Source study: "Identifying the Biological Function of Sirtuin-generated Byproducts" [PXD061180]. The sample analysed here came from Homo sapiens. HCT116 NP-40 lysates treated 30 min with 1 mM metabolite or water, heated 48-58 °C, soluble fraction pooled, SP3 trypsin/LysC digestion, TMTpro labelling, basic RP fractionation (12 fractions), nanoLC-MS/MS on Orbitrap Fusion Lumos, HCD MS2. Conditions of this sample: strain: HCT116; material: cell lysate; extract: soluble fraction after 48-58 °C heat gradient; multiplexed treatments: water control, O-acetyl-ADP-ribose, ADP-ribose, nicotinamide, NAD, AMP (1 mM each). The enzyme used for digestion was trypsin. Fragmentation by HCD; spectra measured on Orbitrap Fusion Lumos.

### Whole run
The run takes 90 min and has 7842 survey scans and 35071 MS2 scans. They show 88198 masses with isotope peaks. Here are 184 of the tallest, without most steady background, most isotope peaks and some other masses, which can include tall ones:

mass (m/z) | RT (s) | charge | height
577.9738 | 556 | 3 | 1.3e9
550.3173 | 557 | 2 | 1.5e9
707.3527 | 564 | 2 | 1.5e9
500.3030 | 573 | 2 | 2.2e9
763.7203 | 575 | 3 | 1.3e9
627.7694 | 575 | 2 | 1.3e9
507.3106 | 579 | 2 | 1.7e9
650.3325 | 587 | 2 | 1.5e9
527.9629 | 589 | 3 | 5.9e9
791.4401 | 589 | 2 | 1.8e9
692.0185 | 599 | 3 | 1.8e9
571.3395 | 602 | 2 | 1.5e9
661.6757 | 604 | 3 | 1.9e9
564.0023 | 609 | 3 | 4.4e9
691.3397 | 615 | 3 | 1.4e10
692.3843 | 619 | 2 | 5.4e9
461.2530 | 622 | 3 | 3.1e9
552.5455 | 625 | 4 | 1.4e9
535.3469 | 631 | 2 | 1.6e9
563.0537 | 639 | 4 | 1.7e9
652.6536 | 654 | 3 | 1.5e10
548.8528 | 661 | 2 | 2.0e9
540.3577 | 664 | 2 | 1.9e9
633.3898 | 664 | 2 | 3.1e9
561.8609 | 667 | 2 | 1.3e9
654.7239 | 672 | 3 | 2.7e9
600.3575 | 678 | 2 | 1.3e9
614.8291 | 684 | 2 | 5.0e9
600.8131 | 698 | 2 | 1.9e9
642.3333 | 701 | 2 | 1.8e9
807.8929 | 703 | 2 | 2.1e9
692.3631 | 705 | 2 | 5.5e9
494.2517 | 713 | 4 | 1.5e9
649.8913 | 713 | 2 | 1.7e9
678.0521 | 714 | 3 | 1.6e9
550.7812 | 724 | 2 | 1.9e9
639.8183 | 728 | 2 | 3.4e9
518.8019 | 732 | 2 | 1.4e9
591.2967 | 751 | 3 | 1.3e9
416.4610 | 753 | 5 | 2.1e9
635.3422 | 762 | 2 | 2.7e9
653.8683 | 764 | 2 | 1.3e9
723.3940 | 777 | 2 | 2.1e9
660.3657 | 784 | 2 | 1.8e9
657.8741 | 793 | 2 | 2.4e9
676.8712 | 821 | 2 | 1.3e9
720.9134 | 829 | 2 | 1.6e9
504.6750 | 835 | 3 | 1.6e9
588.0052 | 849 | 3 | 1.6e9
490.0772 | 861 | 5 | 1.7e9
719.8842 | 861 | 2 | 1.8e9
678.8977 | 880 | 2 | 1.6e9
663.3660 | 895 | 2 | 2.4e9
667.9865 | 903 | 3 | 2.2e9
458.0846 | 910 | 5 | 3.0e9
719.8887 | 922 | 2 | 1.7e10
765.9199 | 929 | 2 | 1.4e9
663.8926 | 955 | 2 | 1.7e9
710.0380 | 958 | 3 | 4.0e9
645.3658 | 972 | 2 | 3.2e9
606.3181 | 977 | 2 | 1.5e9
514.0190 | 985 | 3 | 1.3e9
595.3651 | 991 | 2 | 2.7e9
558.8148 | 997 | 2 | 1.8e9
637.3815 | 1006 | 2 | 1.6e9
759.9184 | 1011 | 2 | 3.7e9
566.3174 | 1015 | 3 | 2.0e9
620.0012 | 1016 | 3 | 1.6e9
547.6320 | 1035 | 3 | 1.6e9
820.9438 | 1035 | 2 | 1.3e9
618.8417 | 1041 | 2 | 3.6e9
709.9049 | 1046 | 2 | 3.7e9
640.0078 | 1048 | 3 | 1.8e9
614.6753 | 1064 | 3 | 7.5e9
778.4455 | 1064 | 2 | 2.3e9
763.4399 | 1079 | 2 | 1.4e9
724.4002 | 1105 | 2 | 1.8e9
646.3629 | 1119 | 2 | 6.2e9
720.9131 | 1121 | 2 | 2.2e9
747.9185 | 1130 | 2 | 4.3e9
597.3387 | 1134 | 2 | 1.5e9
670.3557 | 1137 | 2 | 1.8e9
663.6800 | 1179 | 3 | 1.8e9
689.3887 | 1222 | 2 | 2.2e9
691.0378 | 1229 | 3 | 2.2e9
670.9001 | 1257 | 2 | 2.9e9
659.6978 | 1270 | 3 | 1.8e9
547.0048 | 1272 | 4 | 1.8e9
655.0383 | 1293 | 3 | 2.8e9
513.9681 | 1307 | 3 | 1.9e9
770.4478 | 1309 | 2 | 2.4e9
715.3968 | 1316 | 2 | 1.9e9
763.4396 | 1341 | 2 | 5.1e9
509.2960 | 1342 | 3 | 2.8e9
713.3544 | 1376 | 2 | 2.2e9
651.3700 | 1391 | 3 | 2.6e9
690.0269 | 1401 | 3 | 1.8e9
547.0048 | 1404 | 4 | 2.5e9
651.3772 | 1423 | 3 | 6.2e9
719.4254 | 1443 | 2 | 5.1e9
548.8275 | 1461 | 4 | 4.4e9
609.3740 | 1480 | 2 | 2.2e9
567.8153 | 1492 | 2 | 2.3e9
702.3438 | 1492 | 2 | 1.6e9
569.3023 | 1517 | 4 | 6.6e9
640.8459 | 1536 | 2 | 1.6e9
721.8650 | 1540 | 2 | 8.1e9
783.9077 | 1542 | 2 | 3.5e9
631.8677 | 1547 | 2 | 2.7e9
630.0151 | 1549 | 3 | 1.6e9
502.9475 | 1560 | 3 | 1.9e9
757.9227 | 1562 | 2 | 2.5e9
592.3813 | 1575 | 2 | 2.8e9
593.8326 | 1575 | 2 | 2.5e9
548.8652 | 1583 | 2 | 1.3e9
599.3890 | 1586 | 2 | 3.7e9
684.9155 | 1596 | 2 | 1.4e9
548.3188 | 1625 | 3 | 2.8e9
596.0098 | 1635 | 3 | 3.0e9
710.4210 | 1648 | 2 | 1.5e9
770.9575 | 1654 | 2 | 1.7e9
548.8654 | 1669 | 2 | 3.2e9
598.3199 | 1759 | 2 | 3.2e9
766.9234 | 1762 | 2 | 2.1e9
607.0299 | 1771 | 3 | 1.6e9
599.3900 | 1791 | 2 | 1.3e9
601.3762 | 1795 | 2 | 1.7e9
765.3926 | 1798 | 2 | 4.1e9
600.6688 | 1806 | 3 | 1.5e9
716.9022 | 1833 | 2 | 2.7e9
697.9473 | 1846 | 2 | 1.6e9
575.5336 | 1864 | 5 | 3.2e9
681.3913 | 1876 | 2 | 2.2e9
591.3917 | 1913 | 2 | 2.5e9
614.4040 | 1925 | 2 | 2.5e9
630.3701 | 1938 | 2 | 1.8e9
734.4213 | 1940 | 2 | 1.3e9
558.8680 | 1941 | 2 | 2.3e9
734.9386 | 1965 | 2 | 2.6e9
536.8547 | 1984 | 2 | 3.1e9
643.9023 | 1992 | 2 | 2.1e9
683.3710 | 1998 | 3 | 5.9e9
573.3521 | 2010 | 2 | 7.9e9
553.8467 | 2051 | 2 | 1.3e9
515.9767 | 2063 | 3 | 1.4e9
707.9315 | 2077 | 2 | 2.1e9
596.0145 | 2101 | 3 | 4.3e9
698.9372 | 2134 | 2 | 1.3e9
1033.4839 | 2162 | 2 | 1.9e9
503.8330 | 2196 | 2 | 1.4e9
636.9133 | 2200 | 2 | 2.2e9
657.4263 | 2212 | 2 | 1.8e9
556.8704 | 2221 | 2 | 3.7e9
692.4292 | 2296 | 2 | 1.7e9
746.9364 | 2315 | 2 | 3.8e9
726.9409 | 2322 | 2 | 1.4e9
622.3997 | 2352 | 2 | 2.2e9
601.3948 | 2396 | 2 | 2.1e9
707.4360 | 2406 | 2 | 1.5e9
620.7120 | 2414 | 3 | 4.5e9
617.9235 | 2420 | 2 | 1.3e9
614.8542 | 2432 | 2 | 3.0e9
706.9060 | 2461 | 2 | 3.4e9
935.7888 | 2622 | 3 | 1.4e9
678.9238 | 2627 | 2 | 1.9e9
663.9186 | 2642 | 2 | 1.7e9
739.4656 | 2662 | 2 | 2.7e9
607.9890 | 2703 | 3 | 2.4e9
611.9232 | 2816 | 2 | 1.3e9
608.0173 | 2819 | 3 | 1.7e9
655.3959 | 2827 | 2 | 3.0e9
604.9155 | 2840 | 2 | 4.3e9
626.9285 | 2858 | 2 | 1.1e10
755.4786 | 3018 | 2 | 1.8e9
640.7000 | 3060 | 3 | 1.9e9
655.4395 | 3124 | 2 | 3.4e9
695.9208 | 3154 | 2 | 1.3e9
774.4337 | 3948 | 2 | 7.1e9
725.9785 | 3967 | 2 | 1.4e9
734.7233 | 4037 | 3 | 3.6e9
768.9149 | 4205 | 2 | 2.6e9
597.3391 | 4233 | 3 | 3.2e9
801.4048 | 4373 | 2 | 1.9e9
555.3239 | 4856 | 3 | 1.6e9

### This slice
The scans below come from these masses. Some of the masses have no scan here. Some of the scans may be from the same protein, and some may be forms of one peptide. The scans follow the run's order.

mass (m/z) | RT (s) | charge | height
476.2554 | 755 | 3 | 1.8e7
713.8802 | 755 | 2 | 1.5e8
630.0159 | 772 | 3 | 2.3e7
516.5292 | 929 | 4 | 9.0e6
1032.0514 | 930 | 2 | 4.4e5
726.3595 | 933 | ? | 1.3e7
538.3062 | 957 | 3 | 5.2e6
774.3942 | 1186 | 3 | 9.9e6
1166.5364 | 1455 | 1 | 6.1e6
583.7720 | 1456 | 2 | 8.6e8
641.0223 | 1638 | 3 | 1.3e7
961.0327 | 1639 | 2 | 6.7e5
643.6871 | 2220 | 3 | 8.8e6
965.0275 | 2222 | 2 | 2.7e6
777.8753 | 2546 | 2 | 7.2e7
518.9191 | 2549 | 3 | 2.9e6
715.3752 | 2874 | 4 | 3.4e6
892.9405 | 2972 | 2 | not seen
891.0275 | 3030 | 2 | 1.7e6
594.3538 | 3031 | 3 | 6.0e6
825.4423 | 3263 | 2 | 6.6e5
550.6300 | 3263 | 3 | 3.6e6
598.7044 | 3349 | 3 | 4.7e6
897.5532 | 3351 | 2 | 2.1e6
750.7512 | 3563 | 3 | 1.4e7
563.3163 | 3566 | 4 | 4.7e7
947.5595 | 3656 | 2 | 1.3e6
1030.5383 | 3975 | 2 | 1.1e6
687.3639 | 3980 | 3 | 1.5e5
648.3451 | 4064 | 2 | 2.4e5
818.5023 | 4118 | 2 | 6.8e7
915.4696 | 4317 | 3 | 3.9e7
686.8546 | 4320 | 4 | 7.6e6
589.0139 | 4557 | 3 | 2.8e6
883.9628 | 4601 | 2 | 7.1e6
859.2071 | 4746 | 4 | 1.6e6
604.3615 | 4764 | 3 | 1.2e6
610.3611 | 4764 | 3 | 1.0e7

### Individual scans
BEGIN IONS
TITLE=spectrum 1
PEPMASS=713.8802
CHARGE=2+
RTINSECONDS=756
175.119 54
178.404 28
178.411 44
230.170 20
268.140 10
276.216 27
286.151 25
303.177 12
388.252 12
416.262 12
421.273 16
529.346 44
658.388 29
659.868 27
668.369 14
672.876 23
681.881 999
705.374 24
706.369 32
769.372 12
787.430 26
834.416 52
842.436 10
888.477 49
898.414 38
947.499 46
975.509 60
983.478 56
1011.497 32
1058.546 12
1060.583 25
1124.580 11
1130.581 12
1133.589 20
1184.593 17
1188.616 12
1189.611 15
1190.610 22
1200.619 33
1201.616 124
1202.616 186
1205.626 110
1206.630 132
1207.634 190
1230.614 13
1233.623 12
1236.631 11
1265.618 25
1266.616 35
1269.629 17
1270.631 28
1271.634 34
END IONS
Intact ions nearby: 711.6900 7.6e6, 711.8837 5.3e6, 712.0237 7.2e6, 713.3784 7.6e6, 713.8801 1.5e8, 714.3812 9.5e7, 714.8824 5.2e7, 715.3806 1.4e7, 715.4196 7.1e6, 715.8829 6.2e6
Fragment matches: {"175.119": "y1", "303.177": "y2", "416.262": "y3", "529.346": "y4", "658.388": "y5", "787.430": "y6", "888.477": "y7", "975.509": "y8", "769.372": "b4", "898.414": "b5", "1011.497": "b6", "1124.580": "b7", "286.151": "y2-NH3", "705.374": "b4-CH4SO", "834.416": "b5-CH4SO", "947.499": "b6-CH4SO", "1060.583": "b7-CH4SO", "681.881": "prec-CH4SO++"}
Peptide candidates:
1. (tmtpro)-M(ox)STEEIIQR (high, 90%)

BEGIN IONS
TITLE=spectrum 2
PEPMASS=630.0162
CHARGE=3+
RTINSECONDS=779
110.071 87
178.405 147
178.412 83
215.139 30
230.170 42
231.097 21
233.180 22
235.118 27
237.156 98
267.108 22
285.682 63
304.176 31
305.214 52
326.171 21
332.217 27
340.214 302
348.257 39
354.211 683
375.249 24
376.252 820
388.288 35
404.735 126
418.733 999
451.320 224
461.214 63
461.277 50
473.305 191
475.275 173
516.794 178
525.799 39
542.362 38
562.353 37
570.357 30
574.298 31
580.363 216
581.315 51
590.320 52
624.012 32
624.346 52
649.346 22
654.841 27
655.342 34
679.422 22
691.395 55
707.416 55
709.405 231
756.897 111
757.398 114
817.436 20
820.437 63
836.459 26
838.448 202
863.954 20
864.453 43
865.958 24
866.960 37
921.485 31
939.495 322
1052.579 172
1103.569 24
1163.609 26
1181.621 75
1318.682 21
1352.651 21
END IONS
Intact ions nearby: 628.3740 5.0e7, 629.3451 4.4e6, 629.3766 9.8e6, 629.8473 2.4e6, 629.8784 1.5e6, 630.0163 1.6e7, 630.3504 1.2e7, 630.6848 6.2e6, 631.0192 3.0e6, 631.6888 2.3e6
Fragment matches: {"451.320": "y1", "580.363": "y2", "709.405": "y3", "838.448": "y4", "939.495": "y5", "1052.579": "y6", "1181.621": "y7", "1318.682": "y8", "756.897": "y10++", "376.252": "b1", "473.305": "b2", "570.357": "b3", "707.416": "b4", "354.211": "b4++", "836.459": "b5", "418.733": "b5++", "475.275": "b6++", "525.799": "b7++", "590.320": "b8++", "654.841": "b9++", "562.353": "y2-H2O", "691.395": "y3-H2O", "820.437": "y4-H2O", "921.485": "y5-H2O", "1163.609": "y7-H2O", "516.794": "b7-H2O++", "581.315": "b8-H2O++", "348.257": "a1", "542.362": "a3", "679.422": "a4", "624.012": "prec-H2O+++", "624.346": "prec-NH3+++", "215.139": "internal LT", "231.097": "internal TE", "235.118": "internal PH", "267.108": "internal HE", "461.214": "internal PPHE", "574.298": "internal PPHEL", "110.071": "H immonium", "305.214": "tag ion", "655.342": "b9++ isotope", "757.398": "y10++ isotope"}
Peptide candidates:
1. (tmtpro)-APPHELTEEEK(tmtpro) (very high, 99%)

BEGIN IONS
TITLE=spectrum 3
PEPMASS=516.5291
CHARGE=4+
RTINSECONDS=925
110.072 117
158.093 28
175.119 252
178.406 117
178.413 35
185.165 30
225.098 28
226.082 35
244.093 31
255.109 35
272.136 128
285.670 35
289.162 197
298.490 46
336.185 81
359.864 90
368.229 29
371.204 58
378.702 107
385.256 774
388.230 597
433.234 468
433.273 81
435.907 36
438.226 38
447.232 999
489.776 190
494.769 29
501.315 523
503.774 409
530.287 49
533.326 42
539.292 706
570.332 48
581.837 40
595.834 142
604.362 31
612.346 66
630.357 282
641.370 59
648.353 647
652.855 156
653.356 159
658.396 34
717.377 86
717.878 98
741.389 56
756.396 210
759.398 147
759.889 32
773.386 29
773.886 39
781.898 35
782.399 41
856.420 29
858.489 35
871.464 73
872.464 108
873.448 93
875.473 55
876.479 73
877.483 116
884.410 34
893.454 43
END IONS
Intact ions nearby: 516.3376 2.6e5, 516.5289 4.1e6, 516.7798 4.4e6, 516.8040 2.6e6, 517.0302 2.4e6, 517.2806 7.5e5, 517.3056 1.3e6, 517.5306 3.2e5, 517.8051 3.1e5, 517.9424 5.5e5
Fragment matches: {"175.119": "y1", "289.162": "y2", "388.230": "y3", "501.315": "y4", "630.357": "y5", "759.398": "y6", "873.448": "y7", "433.273": "b1", "570.332": "b2", "285.670": "b2++", "641.370": "b3", "756.396": "b4", "378.702": "b4++", "893.454": "b5", "447.232": "b5++", "298.490": "b5+++", "503.774": "b6++", "336.185": "b6+++", "539.292": "b7++", "359.864": "b7+++", "595.834": "b8++", "652.855": "b9++", "717.377": "b10++", "781.898": "b11++", "158.093": "y1-NH3", "272.136": "y2-NH3", "371.204": "y3-NH3", "612.346": "y5-H2O", "741.389": "y6-H2O", "856.420": "y7-NH3", "438.226": "b5-H2O++", "494.769": "b6-H2O++", "530.287": "b7-H2O++", "773.386": "b11-NH3++", "226.082": "internal NE-H2O", "244.093": "internal NE", "110.072": "H immonium", "653.356": "b9++ isotope", "717.878": "b10++ isotope", "773.886": "b11-NH3++ isotope", "782.399": "b11++ isotope"}
Peptide candidates:
1. (tmtpro)-QHADHLALNEEIVNR (very high, 99%)

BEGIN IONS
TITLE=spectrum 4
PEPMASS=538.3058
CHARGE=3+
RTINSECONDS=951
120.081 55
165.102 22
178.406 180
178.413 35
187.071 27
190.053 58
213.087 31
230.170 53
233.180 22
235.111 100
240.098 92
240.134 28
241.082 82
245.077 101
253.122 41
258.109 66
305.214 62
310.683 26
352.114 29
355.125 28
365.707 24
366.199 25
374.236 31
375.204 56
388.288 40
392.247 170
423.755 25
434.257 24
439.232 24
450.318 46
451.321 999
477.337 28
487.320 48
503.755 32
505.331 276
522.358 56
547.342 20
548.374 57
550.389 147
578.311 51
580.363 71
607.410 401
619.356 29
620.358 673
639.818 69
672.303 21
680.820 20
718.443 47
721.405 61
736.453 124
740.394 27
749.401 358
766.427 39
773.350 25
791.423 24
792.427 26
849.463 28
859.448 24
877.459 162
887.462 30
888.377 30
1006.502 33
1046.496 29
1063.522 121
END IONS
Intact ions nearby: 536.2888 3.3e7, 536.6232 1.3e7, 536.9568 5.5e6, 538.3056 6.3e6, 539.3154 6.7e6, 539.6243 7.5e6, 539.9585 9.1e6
Fragment matches: {"451.321": "y1", "550.389": "y2", "607.410": "y3", "736.453": "y4", "392.247": "b1", "505.331": "b2", "620.358": "b3", "749.401": "b4", "877.459": "b5", "1006.502": "b6", "1063.522": "b7", "718.443": "y4-H2O", "423.755": "y5-H2O++", "487.320": "b2-H2O", "859.448": "b5-H2O", "1046.496": "b7-NH3", "477.337": "a2", "721.405": "a4", "849.463": "a5", "187.071": "internal EG", "240.098": "internal EQ-H2O", "245.077": "internal DE", "258.109": "internal EQ", "305.214": "tag ion"}
Peptide candidates:
1. (tmtpro)-SLDEQEGVK(tmtpro) (very high, 99%)

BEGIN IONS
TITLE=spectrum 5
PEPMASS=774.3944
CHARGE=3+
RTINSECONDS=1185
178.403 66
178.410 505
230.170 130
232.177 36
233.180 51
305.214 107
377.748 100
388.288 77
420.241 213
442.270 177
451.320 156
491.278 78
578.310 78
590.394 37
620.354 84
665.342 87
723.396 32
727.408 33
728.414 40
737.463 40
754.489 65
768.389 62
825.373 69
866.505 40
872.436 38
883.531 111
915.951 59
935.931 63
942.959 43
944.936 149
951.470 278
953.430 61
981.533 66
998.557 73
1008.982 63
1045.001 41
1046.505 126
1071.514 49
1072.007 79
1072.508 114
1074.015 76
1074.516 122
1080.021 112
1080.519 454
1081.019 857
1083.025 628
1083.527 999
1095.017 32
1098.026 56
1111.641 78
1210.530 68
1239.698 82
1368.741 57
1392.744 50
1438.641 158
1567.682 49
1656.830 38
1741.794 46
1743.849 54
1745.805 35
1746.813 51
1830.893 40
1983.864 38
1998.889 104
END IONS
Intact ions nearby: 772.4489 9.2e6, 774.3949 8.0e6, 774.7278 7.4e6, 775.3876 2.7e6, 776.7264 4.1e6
Fragment matches: {"451.320": "y1", "754.489": "y3", "377.748": "y3++", "883.531": "y4", "442.270": "y4++", "998.557": "y5", "1111.641": "y6", "1239.698": "y7", "620.354": "y7++", "1368.741": "y8", "1656.830": "y10", "1743.849": "y11", "872.436": "y11++", "1830.893": "y12", "915.951": "y12++", "951.470": "y13++", "420.241": "b1", "491.278": "b2", "578.310": "b3", "665.342": "b4", "825.373": "b5", "953.430": "b6", "1210.530": "b8", "1438.641": "b10", "1567.682": "b11", "935.931": "b13++", "590.394": "y2-NH3", "737.463": "y3-NH3", "866.505": "y4-NH3", "981.533": "y5-NH3", "942.959": "y13-NH3++", "768.389": "prec-H2O+++", "305.214": "tag ion"}
Peptide candidates:
1. (tmtpro)-DASSC(cam)QEQLDEFRK(tmtpro) (very high, 99%)

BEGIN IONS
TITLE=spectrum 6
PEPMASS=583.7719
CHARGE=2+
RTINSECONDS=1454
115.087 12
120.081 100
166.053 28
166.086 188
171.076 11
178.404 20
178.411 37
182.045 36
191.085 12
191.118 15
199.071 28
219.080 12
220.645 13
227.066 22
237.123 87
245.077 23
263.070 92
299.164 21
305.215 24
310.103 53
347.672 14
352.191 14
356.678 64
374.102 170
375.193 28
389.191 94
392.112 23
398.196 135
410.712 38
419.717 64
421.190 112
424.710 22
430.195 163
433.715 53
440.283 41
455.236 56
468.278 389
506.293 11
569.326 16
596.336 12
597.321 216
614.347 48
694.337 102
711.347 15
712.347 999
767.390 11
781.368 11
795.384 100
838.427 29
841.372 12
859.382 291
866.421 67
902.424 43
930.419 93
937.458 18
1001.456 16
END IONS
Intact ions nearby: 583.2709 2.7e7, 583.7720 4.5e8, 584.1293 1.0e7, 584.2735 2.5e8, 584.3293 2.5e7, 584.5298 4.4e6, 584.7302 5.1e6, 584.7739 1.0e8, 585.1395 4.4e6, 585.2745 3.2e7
Fragment matches: {"166.086": "y1", "237.123": "y2", "468.278": "b1", "597.321": "b2", "712.347": "b3", "859.382": "b4", "930.419": "b5", "1001.456": "b6", "694.337": "b3-H2O", "795.384": "b4-CH4SO", "841.372": "b4-H2O", "866.421": "b5-CH4SO", "937.458": "b6-CH4SO", "440.283": "a1", "569.326": "a2", "902.424": "a5", "191.085": "internal M(ox)A-CO", "219.080": "internal M(ox)A", "227.066": "internal ED-H2O", "245.077": "internal ED", "263.070": "internal DM(ox)", "374.102": "internal EDM(ox)-H2O", "392.112": "internal EDM(ox)", "120.081": "F immonium", "305.215": "tag ion"}
Peptide candidates:
1. (tmtpro)-YEDM(ox)AAF (very high, 99%)

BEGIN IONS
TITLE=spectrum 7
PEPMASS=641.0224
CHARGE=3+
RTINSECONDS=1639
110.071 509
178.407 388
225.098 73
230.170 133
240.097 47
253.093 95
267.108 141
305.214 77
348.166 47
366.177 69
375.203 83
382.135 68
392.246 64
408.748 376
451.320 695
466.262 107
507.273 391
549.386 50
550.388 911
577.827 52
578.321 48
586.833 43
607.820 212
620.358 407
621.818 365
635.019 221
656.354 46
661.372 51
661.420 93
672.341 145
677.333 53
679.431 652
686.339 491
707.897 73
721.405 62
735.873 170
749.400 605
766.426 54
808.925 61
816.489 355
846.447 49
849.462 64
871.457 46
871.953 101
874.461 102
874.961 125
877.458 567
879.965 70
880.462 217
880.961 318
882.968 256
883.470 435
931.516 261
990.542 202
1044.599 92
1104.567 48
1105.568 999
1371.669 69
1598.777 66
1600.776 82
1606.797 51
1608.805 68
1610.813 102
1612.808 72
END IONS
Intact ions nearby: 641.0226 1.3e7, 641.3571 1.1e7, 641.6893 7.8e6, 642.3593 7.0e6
Fragment matches: {"451.320": "y1", "550.388": "y2", "679.431": "y3", "816.489": "y4", "408.748": "y4++", "931.516": "y5", "466.262": "y5++", "1044.599": "y6", "586.833": "y7++", "707.897": "y9++", "392.246": "b1", "507.273": "b2", "620.358": "b3", "749.400": "b4", "877.458": "b5", "990.542": "b6", "1105.568": "b7", "621.818": "b8++", "1371.669": "b9", "686.339": "b9++", "735.873": "b10++", "661.420": "y3-H2O", "577.827": "y7-H2O++", "578.321": "y7-NH3++", "677.333": "b9-H2O++", "721.405": "a4", "849.462": "a5", "635.019": "prec-H2O+++", "225.098": "internal DH-CO", "253.093": "internal DH", "267.108": "internal HE", "366.177": "internal LDH", "382.135": "internal DHE", "110.071": "H immonium", "305.214": "tag ion"}
Peptide candidates:
1. (tmtpro)-SDLEQLDHEVK(tmtpro) (very high, 99%)

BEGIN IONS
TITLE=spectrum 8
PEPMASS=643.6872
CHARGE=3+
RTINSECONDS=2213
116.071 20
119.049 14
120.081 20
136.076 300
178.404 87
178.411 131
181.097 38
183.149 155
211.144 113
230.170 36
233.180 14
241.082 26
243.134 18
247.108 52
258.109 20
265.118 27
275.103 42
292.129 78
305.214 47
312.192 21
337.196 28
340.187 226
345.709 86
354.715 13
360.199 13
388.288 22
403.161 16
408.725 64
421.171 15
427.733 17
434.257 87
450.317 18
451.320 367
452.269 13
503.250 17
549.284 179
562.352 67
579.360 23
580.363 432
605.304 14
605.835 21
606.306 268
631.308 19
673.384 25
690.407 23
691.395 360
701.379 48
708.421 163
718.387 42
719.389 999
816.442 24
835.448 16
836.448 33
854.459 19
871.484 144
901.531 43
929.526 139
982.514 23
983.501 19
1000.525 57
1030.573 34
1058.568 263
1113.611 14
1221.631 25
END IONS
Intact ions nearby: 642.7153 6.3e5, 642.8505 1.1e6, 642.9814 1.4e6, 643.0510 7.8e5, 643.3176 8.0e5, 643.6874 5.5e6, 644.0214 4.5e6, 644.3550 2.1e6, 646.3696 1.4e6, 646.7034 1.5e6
Fragment matches: {"451.320": "y1", "580.363": "y2", "708.421": "y3", "354.715": "y3++", "871.484": "y4", "1000.525": "y5", "1113.611": "y6", "605.835": "y7++", "434.257": "b1", "549.284": "b2", "606.306": "b3", "719.389": "b4", "816.442": "b5", "929.526": "b6", "1058.568": "b7", "1221.631": "b8", "562.352": "y2-H2O", "690.407": "y3-H2O", "691.395": "y3-NH3", "345.709": "y3-H2O++", "854.459": "y4-NH3", "427.733": "y4-NH3++", "982.514": "y5-H2O", "983.501": "y5-NH3", "701.379": "b4-H2O", "901.531": "a6", "1030.573": "a7", "183.149": "internal LP-CO", "211.144": "internal LP", "243.134": "internal LE", "258.109": "internal QE", "292.129": "internal YQ", "340.187": "internal PLE", "403.161": "internal EYQ-H2O", "421.171": "internal EYQ", "503.250": "internal PLEY", "631.308": "internal PLEYQ", "136.076": "Y immonium", "305.214": "tag ion"}
Peptide candidates:
1. (tmtpro)-EN(deam)GLPLEYQEK(tmtpro) (very high, 99%)

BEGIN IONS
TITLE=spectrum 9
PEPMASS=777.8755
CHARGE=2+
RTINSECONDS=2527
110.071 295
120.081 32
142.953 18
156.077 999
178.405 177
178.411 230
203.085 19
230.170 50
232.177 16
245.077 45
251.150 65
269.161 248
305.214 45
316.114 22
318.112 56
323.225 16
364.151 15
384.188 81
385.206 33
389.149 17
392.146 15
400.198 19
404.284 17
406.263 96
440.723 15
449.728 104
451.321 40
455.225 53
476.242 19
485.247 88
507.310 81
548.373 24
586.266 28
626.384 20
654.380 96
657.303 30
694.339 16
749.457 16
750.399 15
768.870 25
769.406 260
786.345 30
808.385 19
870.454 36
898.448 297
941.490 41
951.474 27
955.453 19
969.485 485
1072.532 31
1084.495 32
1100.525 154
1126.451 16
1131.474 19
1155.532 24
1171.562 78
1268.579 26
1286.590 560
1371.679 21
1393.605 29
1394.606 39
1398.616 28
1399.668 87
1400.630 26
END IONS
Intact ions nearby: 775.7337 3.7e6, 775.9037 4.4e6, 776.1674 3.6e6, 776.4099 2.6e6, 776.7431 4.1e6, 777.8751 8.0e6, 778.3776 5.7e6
Fragment matches: {"156.077": "y1", "269.161": "y2", "384.188": "y3", "455.225": "y4", "586.266": "y5", "657.303": "y6", "786.345": "y7", "406.263": "b1", "507.310": "b2", "654.380": "b3", "769.406": "b4", "898.448": "b5", "969.485": "b6", "1100.525": "b7", "1171.562": "b8", "1286.590": "b9", "1399.668": "b10", "251.150": "y2-H2O", "1131.474": "y10-H2O", "951.474": "b6-H2O", "1268.579": "b9-H2O", "626.384": "a3", "870.454": "a5", "941.490": "a6", "1072.532": "a7", "1371.679": "a10", "768.870": "prec-H2O++", "203.085": "internal AM", "245.077": "internal DE", "316.114": "internal DEA", "318.112": "internal MAD", "364.151": "internal TFD", "389.149": "internal AMAD", "392.146": "internal FDE", "110.071": "H immonium", "120.081": "F immonium", "305.214": "tag ion"}
Peptide candidates:
1. (tmtpro)-TTFDEAMADLH (very high, 99%)

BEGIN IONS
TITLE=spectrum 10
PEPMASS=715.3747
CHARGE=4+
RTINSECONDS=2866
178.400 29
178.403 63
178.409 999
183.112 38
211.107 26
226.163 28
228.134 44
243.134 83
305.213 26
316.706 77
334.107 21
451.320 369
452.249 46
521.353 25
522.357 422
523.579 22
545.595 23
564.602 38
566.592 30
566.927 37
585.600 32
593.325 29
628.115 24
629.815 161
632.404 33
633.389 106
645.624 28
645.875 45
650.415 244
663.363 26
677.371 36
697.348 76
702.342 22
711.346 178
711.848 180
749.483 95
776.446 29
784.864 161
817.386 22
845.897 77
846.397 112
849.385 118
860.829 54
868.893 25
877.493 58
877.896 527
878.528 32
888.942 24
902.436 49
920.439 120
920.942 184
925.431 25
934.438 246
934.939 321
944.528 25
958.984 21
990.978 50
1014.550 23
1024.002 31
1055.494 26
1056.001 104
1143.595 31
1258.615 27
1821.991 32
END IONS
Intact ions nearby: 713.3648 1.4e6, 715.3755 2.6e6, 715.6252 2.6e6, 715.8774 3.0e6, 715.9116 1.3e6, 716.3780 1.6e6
Fragment matches: {"451.320": "y1", "226.163": "y1++", "522.357": "y2", "650.415": "y3", "749.483": "y4", "878.528": "y5", "663.363": "b4", "776.446": "b5", "877.493": "b6", "1014.550": "b7", "1143.595": "b8", "1258.615": "b9", "629.815": "b9++", "711.346": "b10++", "784.864": "b11++", "849.385": "b12++", "877.896": "b13++", "934.438": "b14++", "990.978": "b15++", "1055.494": "b16++", "632.404": "y3-H2O", "633.389": "y3-NH3", "702.342": "b10-H2O++", "868.893": "b13-H2O++", "925.431": "b14-H2O++", "228.134": "internal VQ", "243.134": "internal EL", "334.107": "internal M(ox)EG", "305.213": "tag ion", "711.848": "b10++ isotope", "934.939": "b14++ isotope"}
Peptide candidates:
1. (tmtpro)-GATELTHEDYM(ox)EGILEVQAK(tmtpro) (very high, 99%)

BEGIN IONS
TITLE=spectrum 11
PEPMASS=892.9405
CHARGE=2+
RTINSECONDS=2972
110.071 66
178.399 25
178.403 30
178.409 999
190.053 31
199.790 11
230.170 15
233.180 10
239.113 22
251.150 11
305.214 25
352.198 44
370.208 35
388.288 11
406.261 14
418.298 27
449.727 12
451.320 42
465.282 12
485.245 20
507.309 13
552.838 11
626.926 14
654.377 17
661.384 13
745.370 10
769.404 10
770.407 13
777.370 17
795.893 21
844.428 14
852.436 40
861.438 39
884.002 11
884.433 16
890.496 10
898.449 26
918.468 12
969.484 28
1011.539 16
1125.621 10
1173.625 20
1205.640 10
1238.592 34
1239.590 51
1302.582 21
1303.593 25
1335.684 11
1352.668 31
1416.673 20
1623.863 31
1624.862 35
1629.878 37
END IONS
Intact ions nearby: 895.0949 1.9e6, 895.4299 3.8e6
Against scan 9, the neutral mass is about 230.13 Da heavier. Recurring here: that scan's b1, b2, b3, b4, b5 and b6.
Fragment matches: {"370.208": "y3", "406.261": "b1", "507.309": "b2", "654.377": "b3", "769.404": "b4", "898.449": "b5", "969.484": "b6", "1302.582": "b9", "352.198": "y3-H2O", "465.282": "y4-H2O", "1238.592": "b9-CH4SO", "110.071": "H immonium", "305.214": "tag ion", "1239.590": "b9-CH4SO isotope", "1303.593": "b9 isotope"}
Peptide candidates:
1. (tmtpro)-TTFDEAM(ox)ADLHTL (high, 90%)

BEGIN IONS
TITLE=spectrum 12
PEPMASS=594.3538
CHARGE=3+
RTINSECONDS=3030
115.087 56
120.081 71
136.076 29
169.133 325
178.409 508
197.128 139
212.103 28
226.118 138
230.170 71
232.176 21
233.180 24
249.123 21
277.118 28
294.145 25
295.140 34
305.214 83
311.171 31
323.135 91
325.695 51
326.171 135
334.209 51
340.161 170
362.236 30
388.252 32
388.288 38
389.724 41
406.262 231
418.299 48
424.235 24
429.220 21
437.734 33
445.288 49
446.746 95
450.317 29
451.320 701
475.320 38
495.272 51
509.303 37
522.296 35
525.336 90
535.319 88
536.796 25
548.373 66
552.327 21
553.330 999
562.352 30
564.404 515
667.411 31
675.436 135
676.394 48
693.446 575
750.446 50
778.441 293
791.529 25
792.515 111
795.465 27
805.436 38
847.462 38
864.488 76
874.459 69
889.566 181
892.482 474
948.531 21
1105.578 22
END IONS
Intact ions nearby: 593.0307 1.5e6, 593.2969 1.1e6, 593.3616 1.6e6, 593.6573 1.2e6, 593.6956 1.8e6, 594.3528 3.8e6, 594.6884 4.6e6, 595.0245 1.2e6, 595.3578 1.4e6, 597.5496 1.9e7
Fragment matches: {"451.320": "y1", "564.404": "y2", "693.446": "y3", "792.515": "y4", "889.566": "y5", "445.288": "y5++", "406.262": "b1", "553.330": "b2", "778.441": "b4", "892.482": "b5", "675.436": "y3-H2O", "388.252": "y4-NH3++", "535.319": "b2-H2O", "525.336": "a2", "750.446": "a4", "864.488": "a5", "169.133": "internal PV-CO", "197.128": "internal PV", "212.103": "internal NP", "226.118": "internal PQ", "311.171": "internal NPV", "326.171": "internal PVE", "340.161": "internal PQN", "120.081": "F immonium", "305.214": "tag ion"}
Peptide candidates:
1. (tmtpro)-TFPQNPVELK(tmtpro) (very high, 99%)

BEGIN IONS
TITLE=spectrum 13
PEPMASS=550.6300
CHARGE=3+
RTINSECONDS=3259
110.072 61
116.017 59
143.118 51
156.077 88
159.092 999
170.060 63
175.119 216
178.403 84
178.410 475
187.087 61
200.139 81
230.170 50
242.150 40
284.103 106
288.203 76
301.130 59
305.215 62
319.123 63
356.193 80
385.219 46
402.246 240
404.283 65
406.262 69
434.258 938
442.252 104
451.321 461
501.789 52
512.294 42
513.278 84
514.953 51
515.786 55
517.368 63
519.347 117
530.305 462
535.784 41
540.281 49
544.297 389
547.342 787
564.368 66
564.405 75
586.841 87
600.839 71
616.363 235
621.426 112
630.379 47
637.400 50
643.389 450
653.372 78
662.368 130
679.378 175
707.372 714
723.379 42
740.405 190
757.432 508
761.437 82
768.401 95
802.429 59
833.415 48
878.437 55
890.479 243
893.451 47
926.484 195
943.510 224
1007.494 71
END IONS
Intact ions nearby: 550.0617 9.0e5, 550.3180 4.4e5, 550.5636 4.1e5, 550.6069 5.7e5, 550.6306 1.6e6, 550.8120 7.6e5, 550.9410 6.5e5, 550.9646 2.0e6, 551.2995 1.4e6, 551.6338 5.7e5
Fragment matches: {"175.119": "y1", "288.203": "y2", "402.246": "y3", "530.305": "y4", "643.389": "y5", "757.432": "y6", "943.510": "y7", "434.258": "b1", "547.342": "b2", "707.372": "b3", "893.451": "b4", "1007.494": "b5", "385.219": "y3-NH3", "512.294": "y4-H2O", "513.278": "y4-NH3", "740.405": "y6-NH3", "926.484": "y7-NH3", "406.262": "a1", "519.347": "a2", "679.378": "a3", "242.150": "internal LQ", "301.130": "internal WN", "356.193": "internal NLQ", "159.092": "W immonium", "305.215": "tag ion"}
Peptide candidates:
1. (tmtpro)-EIC(cam)WNLQNIR (very high, 99%)

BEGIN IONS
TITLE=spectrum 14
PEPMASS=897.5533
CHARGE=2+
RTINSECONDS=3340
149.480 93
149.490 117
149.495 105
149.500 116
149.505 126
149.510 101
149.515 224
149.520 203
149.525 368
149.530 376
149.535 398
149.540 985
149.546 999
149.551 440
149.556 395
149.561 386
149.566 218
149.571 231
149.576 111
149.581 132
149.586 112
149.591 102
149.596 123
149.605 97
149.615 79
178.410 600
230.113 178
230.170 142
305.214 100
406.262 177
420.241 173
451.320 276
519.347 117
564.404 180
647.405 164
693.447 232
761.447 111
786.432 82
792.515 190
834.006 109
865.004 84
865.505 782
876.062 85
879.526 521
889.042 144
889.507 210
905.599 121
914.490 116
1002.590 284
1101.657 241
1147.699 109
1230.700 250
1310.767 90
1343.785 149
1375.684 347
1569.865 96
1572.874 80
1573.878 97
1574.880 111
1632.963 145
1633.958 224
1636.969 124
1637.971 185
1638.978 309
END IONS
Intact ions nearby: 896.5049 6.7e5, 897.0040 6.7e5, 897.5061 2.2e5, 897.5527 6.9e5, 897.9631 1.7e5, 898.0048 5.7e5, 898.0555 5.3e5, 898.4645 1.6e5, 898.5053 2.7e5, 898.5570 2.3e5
Fragment matches: {"451.320": "y1", "564.404": "y2", "693.447": "y3", "792.515": "y4", "905.599": "y5", "1147.699": "y7", "406.262": "b1", "519.347": "b2", "647.405": "b3", "761.447": "b4", "889.507": "b5", "1002.590": "b6", "1101.657": "b7", "1230.700": "b8", "1343.785": "b9", "889.042": "prec-NH3++", "305.214": "tag ion"}
Peptide candidates:
1. (tmtpro)-TLQNQLVELK(tmtpro) (very high, 99%)

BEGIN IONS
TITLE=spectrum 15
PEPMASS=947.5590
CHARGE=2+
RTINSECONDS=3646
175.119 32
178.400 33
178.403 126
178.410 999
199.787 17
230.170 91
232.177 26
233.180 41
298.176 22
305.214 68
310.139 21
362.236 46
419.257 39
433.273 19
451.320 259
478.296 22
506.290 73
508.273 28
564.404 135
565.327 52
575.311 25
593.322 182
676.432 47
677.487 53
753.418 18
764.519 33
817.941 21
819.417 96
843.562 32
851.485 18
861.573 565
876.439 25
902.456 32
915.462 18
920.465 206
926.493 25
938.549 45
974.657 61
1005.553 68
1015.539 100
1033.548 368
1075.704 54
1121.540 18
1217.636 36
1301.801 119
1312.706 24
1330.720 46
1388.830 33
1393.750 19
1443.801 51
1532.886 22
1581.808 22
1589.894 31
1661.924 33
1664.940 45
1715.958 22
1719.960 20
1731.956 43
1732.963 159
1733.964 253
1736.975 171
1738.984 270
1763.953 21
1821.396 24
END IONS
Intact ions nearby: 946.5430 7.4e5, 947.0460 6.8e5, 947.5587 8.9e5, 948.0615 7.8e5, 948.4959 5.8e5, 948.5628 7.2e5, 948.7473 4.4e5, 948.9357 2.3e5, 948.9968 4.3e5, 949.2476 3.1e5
Fragment matches: {"451.320": "y1", "564.404": "y2", "677.487": "y3", "764.519": "y4", "861.573": "y5", "974.657": "y6", "1075.704": "y7", "1301.801": "y9", "1388.830": "y10", "1532.886": "y12", "362.236": "b1", "419.257": "b2", "506.290": "b3", "593.322": "b4", "819.417": "b6", "920.465": "b7", "1033.548": "b8", "1217.636": "b10", "1330.720": "b11", "1443.801": "b12", "843.562": "y5-H2O", "575.311": "b4-H2O", "902.456": "b7-H2O", "1015.539": "b8-H2O", "1312.706": "b11-H2O", "478.296": "a3", "565.327": "a4", "1005.553": "a8", "938.549": "prec-H2O++", "298.176": "internal LPS", "305.214": "tag ion"}
Peptide candidates:
1. (tmtpro)-GGSSPETLPSLLK(tmtpro) (very high, 99%)

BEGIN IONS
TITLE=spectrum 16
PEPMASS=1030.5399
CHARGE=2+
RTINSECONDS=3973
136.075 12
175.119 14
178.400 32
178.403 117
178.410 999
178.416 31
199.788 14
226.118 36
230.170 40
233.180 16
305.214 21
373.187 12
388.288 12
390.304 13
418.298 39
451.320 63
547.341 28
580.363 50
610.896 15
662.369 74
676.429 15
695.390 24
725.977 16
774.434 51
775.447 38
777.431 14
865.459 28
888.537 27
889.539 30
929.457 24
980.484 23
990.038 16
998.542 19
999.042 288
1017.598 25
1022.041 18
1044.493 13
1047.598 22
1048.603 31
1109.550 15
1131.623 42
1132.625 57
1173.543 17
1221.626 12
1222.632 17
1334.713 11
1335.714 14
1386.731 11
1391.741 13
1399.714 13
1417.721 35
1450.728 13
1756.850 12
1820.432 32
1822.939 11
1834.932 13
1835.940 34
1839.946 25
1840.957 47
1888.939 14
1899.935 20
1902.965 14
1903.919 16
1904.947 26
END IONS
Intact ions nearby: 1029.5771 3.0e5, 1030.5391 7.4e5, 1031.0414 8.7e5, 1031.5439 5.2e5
Fragment matches: {"451.320": "y1", "580.363": "y2", "695.390": "y3", "929.457": "y5", "1044.493": "y6", "418.298": "b1", "547.341": "b2", "662.369": "b3", "775.447": "b4", "888.537": "b5", "1131.623": "b7", "865.459": "y5-CH4SO", "980.484": "y6-CH4SO", "1221.626": "y8-CH4SO", "1334.713": "y9-CH4SO", "390.304": "a1", "998.542": "prec-CH4SO++", "305.214": "tag ion", "889.539": "b5 isotope", "1132.625": "b7 isotope", "1222.632": "y8-CH4SO isotope", "1335.714": "y9-CH4SO isotope"}
Peptide candidates:
1. (tmtpro)-LEDLLQDSM(ox)DEK(tmtpro) (very high, 99%)

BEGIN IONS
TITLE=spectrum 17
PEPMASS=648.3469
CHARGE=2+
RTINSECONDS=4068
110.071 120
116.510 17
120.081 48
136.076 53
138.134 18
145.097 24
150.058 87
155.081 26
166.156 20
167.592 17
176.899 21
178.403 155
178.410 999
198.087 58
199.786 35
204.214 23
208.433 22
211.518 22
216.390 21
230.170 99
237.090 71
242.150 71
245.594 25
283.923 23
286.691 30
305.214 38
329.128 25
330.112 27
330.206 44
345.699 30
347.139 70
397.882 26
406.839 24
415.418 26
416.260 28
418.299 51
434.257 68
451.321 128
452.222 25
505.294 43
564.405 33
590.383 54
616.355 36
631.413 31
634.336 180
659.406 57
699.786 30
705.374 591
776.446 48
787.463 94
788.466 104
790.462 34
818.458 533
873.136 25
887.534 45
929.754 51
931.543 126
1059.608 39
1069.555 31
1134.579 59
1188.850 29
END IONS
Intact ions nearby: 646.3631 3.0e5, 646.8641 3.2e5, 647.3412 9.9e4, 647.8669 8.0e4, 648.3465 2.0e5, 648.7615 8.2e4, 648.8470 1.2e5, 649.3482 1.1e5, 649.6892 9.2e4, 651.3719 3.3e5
Fragment matches: {"150.058": "y1", "237.090": "y2", "434.257": "b1", "505.294": "b2", "634.336": "b3", "705.374": "b4", "818.458": "b5", "931.543": "b6", "1059.608": "b7", "347.139": "y3-H2O", "790.462": "a5", "305.214": "tag ion"}
Peptide candidates:
1. (tmtpro)-EAEALLQSM (very high, 99%)

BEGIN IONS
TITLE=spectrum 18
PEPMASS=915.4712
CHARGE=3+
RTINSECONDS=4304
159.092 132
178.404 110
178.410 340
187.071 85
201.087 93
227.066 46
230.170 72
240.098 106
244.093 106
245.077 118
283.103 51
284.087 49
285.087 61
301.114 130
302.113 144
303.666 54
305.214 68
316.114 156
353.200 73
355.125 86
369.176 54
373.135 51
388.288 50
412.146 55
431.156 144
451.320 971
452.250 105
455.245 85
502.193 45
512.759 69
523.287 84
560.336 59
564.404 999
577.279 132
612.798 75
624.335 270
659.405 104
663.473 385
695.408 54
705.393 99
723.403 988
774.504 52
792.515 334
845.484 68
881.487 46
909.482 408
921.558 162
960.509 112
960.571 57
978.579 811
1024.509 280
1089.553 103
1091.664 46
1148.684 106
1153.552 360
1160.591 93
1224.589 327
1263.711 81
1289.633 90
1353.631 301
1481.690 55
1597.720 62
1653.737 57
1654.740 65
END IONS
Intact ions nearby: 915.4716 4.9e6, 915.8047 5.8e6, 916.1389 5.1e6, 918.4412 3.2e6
Fragment matches: {"451.320": "y1", "564.404": "y2", "663.473": "y3", "792.515": "y4", "921.558": "y5", "978.579": "y6", "1091.664": "y7", "1148.684": "y8", "1263.711": "y9", "452.250": "b1", "523.287": "b2", "624.335": "b3", "723.403": "b4", "909.482": "b5", "1024.509": "b6", "1153.552": "b7", "1224.589": "b8", "1353.631": "b9", "1481.690": "b10", "1653.737": "b12", "774.504": "y4-H2O", "960.571": "y6-H2O", "560.336": "b3-CH4SO", "659.405": "b4-CH4SO", "705.393": "b4-H2O", "845.484": "b5-CH4SO", "960.509": "b6-CH4SO", "1089.553": "b7-CH4SO", "1160.591": "b8-CH4SO", "1289.633": "b9-CH4SO", "695.408": "a4", "881.487": "a5", "187.071": "internal GE", "201.087": "internal EA", "227.066": "internal DE-H2O", "244.093": "internal QD", "245.077": "internal DE", "301.114": "internal QDG", "302.113": "internal WD", "316.114": "internal DEA", "355.125": "internal EQD-H2O", "373.135": "internal EQD", "431.156": "internal WDE", "502.193": "internal WDEA", "159.092": "W immonium", "305.214": "tag ion", "1654.740": "b12 isotope"}
Peptide candidates:
1. (tmtpro)-M(ox)ATVWDEAEQDGIGEEVLK(tmtpro) (very high, 99%)

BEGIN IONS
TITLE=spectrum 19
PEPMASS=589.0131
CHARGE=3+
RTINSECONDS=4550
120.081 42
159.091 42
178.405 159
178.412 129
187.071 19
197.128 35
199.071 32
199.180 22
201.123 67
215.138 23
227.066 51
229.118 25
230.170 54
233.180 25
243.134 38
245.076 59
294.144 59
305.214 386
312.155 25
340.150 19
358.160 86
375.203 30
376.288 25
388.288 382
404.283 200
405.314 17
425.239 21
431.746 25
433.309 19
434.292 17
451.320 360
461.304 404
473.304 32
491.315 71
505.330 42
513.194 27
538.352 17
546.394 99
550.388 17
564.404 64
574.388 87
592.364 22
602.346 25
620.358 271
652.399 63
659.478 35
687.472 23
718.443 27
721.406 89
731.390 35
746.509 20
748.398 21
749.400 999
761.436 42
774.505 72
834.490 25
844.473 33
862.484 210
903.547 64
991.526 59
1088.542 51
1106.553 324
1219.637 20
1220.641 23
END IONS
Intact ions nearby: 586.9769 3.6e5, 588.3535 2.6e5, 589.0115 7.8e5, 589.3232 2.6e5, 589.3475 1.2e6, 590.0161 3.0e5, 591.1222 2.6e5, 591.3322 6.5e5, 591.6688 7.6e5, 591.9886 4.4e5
Fragment matches: -
Peptide candidates: unidentified

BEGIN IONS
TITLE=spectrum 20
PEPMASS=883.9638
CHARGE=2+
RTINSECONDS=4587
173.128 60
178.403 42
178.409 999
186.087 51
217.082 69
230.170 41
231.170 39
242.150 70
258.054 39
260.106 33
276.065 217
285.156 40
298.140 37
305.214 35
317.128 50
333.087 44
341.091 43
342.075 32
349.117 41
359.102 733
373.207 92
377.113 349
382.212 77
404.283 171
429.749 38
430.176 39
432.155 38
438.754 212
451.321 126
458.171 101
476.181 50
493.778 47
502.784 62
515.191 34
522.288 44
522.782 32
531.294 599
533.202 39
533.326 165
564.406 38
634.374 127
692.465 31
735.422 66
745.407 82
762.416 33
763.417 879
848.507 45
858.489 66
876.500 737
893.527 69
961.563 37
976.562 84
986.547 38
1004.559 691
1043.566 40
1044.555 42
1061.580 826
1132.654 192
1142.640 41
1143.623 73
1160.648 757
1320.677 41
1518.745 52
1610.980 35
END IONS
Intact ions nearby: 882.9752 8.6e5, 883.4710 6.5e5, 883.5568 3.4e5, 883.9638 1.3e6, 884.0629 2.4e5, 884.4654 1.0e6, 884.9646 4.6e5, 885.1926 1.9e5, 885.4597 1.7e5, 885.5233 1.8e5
Fragment matches: {"231.170": "y2", "404.283": "b1", "533.326": "b2", "634.374": "b3", "763.417": "b4", "876.500": "b5", "1004.559": "b6", "1061.580": "b7", "1160.648": "b8", "1320.677": "b9", "745.407": "b4-H2O", "858.489": "b5-H2O", "986.547": "b6-H2O", "1043.566": "b7-H2O", "1044.555": "b7-NH3", "1142.640": "b8-H2O", "1143.623": "b8-NH3", "1518.745": "b11-H2O", "735.422": "a4", "848.507": "a5", "976.562": "a6", "1132.654": "a8", "186.087": "internal QG", "217.082": "internal DT", "242.150": "internal LQ", "260.106": "internal VC(cam)", "276.065": "internal C(cam)D", "285.156": "internal QGV", "317.128": "internal GVC(cam)", "359.102": "internal C(cam)DT-H2O", "377.113": "internal C(cam)DT", "432.155": "internal GVC(cam)D", "476.181": "internal VC(cam)DT", "305.214": "tag ion"}
Peptide candidates:
1. (tmtpro)-VETELQGVC(cam)DTVL (very high, 99%)

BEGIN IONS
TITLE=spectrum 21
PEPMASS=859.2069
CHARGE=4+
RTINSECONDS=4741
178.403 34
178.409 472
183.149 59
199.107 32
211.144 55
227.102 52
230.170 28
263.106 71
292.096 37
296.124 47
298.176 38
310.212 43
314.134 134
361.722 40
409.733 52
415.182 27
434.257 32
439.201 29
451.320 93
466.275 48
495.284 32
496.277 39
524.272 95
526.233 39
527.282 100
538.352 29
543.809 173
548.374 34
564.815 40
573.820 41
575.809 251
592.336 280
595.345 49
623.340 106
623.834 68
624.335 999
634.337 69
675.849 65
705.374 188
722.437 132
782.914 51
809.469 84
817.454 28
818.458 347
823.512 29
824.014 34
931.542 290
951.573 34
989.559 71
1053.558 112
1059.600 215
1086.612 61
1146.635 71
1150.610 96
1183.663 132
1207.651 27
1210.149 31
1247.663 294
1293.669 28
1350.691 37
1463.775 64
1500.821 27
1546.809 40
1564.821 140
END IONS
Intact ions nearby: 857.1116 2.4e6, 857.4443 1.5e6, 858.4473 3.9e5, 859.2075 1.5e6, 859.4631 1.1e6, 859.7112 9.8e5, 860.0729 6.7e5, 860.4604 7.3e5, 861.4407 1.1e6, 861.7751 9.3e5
Relative to scan 17, the neutral mass is about 2138.12 Da heavier. Recurring here: scan 17's b1, b3, b4, b5, b6 and b7.
Fragment matches: {"451.320": "y1", "538.352": "y2", "722.437": "y4", "361.722": "y4++", "809.469": "y5", "1053.558": "y7", "527.282": "y7++", "1150.610": "y8", "575.809": "y8++", "1247.663": "y9", "624.335": "y9++", "434.257": "b1", "634.337": "b3", "705.374": "b4", "818.458": "b5", "931.542": "b6", "1059.600": "b7", "1146.635": "b8", "1293.669": "b9", "1350.691": "b10", "1463.775": "b11", "1564.821": "b12", "989.559": "y7-CH4SO", "495.284": "y7-CH4SO++", "1086.612": "y8-CH4SO", "543.809": "y8-CH4SO++", "1183.663": "y9-CH4SO", "592.336": "y9-CH4SO++", "1500.821": "b12-CH4SO", "1546.809": "b12-H2O", "183.149": "internal PI-CO", "199.107": "internal TP", "211.144": "internal PI", "227.102": "internal PE", "292.096": "internal SM(ox)G", "296.124": "internal PES-H2O", "298.176": "internal SPI", "310.212": "internal PIV", "314.134": "internal PES", "415.182": "internal TPES", "439.201": "internal PPPM(ox)", "524.272": "internal PESPI", "526.233": "internal PPPM(ox)S", "623.340": "internal PESPIV"}
Peptide candidates:
1. (tmtpro)-EAEALLQSM(ox)GLTPESPIVPPPM(ox)SPSSK(tmtpro) (very high, 99%)

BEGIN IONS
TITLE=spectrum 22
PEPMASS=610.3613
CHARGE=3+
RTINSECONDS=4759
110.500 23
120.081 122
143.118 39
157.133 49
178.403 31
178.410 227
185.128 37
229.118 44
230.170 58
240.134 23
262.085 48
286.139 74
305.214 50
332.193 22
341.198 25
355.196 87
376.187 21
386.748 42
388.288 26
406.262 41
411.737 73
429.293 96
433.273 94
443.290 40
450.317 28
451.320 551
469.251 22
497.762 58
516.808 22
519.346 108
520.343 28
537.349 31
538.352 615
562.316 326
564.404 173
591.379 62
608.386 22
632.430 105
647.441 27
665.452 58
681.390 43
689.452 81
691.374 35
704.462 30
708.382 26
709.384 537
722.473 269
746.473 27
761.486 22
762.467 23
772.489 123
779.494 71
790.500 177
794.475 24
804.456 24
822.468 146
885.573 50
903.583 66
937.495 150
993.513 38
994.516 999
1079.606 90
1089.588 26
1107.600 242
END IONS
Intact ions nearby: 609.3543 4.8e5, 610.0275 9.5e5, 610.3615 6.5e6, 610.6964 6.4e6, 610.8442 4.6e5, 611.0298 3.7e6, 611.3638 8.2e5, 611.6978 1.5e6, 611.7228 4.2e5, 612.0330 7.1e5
Fragment matches: {"451.320": "y1", "538.352": "y2", "722.473": "y4", "433.273": "b1", "562.316": "b2", "709.384": "b3", "822.468": "b4", "937.495": "b5", "994.516": "b6", "1107.600": "b7", "520.343": "y2-H2O", "591.379": "y3-H2O", "704.462": "y4-H2O", "691.374": "b3-H2O", "804.456": "b4-H2O", "1089.588": "b7-H2O", "681.390": "a3", "794.475": "a4", "1079.606": "a7", "157.133": "internal LA-CO", "185.128": "internal LA", "229.118": "internal ID", "286.139": "internal IDG", "376.187": "internal FID", "120.081": "F immonium", "305.214": "tag ion"}
Peptide candidates:
1. (tmtpro)-QEFIDGILASK(tmtpro) (very high, 99%)

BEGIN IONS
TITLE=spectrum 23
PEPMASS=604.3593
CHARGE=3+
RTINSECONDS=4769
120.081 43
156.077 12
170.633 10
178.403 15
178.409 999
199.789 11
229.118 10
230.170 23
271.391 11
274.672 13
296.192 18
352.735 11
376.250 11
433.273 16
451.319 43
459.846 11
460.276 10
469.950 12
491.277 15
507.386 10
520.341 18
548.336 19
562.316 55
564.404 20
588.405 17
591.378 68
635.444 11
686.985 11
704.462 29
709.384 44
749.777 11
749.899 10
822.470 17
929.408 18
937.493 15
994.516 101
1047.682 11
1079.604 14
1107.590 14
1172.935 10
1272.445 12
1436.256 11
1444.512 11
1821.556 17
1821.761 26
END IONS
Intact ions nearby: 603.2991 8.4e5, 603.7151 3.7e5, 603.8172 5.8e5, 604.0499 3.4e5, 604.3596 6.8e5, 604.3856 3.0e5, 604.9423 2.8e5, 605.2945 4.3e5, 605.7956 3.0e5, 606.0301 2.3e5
Compared with scan 22, the neutral mass is about 18.01 Da lighter. Recurring here: scan 22's b1, b2, b3, b4, b5, b6, b7 and y1. Moved by the same mass: scan 22's y2 to 520.341, y4 to 704.462.
Fragment matches: {"451.319": "y1", "520.341": "y2", "591.378": "y3", "296.192": "y3++", "704.462": "y4", "352.735": "y4++", "433.273": "b1", "562.316": "b2", "709.384": "b3", "822.470": "b4", "937.493": "b5", "994.516": "b6", "1107.590": "b7", "1079.604": "a7", "120.081": "F immonium"}
Peptide candidates:
1. (tmtpro)-QEFIDGILAS(-h2o)K(tmtpro) (high, 90%)

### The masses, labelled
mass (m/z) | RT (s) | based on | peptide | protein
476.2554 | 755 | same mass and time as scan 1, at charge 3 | (tmtpro)-M(ox)STEEIIQR | PSMC3
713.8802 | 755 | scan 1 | (tmtpro)-M(ox)STEEIIQR | PSMC3
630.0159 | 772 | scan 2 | (tmtpro)-APPHELTEEEK(tmtpro) | DYNC1I2
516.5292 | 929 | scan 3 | (tmtpro)-QHADHLALNEEIVNR | a variant or close relative of MACF1
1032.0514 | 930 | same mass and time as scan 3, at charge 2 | (tmtpro)-QHADHLALNEEIVNR | a variant or close relative of MACF1
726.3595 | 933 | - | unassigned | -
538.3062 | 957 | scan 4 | (tmtpro)-SLDEQEGVK(tmtpro) | GGCT
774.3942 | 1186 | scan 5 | (tmtpro)-DASSC(cam)QEQLDEFRK(tmtpro) | MACF1
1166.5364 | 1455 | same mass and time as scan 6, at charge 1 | (tmtpro)-YEDM(ox)AAF | SFN
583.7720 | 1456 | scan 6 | (tmtpro)-YEDM(ox)AAF | SFN
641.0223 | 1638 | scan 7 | (tmtpro)-SDLEQLDHEVK(tmtpro) | MACF1
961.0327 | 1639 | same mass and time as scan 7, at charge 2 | (tmtpro)-SDLEQLDHEVK(tmtpro) | MACF1
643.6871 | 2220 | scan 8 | (tmtpro)-EN(deam)GLPLEYQEK(tmtpro) | GGCT
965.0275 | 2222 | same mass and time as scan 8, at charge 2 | (tmtpro)-EN(deam)GLPLEYQEK(tmtpro) | GGCT
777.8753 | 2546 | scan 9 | (tmtpro)-TTFDEAMADLH | SFN
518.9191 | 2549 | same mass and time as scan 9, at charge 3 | (tmtpro)-TTFDEAMADLH | SFN
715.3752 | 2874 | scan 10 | (tmtpro)-GATELTHEDYM(ox)EGILEVQAK(tmtpro) | PSMC3
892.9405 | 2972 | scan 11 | (tmtpro)-TTFDEAM(ox)ADLHTL | SFN
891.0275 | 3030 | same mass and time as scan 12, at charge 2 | (tmtpro)-TFPQNPVELK(tmtpro) | MACF1
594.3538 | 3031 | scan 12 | (tmtpro)-TFPQNPVELK(tmtpro) | MACF1
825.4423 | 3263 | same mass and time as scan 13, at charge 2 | (tmtpro)-EIC(cam)WNLQNIR | SRRT
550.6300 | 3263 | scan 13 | (tmtpro)-EIC(cam)WNLQNIR | SRRT
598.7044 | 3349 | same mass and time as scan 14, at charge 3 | (tmtpro)-TLQNQLVELK(tmtpro) | MACF1
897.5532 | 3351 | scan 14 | (tmtpro)-TLQNQLVELK(tmtpro) | MACF1
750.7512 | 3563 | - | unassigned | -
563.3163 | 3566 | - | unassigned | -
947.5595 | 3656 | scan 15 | (tmtpro)-GGSSPETLPSLLK(tmtpro) | MACF1
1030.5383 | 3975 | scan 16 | (tmtpro)-LEDLLQDSM(ox)DEK(tmtpro) | MACF1
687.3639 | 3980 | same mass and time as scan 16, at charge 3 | (tmtpro)-LEDLLQDSM(ox)DEK(tmtpro) | MACF1
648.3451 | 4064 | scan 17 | (tmtpro)-EAEALLQSM | DYNC1I2
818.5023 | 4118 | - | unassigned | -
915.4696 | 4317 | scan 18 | (tmtpro)-M(ox)ATVWDEAEQDGIGEEVLK(tmtpro) | PSMC3
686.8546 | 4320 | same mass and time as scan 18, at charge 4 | (tmtpro)-M(ox)ATVWDEAEQDGIGEEVLK(tmtpro) | PSMC3
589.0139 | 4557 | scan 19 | unassigned | -
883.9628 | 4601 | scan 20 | (tmtpro)-VETELQGVC(cam)DTVL | SFN
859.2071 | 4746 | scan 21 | (tmtpro)-EAEALLQSM(ox)GLTPESPIVPPPM(ox)SPSSK(tmtpro) | a variant or close relative of DYNC1I2
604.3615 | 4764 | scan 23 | (tmtpro)-QEFIDGILAS(-h2o)K(tmtpro) | MACF1
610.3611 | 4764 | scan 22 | (tmtpro)-QEFIDGILASK(tmtpro) | MACF1

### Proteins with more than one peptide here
- Scans 1, 10 and 18: 3 peptides of 26S proteasome regulatory subunit 6A (PSMC3, P17980). These scans cover residues 17-44 and 411-430 of its 439 residues.
- Scans 2, 17 and 21: 3 peptides of Cytoplasmic dynein 1 intermediate chain 2 (DYNC1I2, Q13409) or of its close relatives.
- Scans 3, 5, 7, 12, 14, 15, 16, 22 and 23: 8 peptides of Microtubule-actin cross-linking factor 1, isoforms 1/2/3/4/5 (MACF1, Q9UPN3) or of its close relatives.
- Scans 4 and 8: 2 peptides of Gamma-glutamylcyclotransferase (GGCT, O75223). These scans cover residues 93-101 and 149-159 of its 188 residues.
- Scans 6, 9, 11 and 20: 4 peptides of 14-3-3 protein sigma (SFN, P31947). These scans cover residues 19-25, 88-100 and 196-208 of its 248 residues.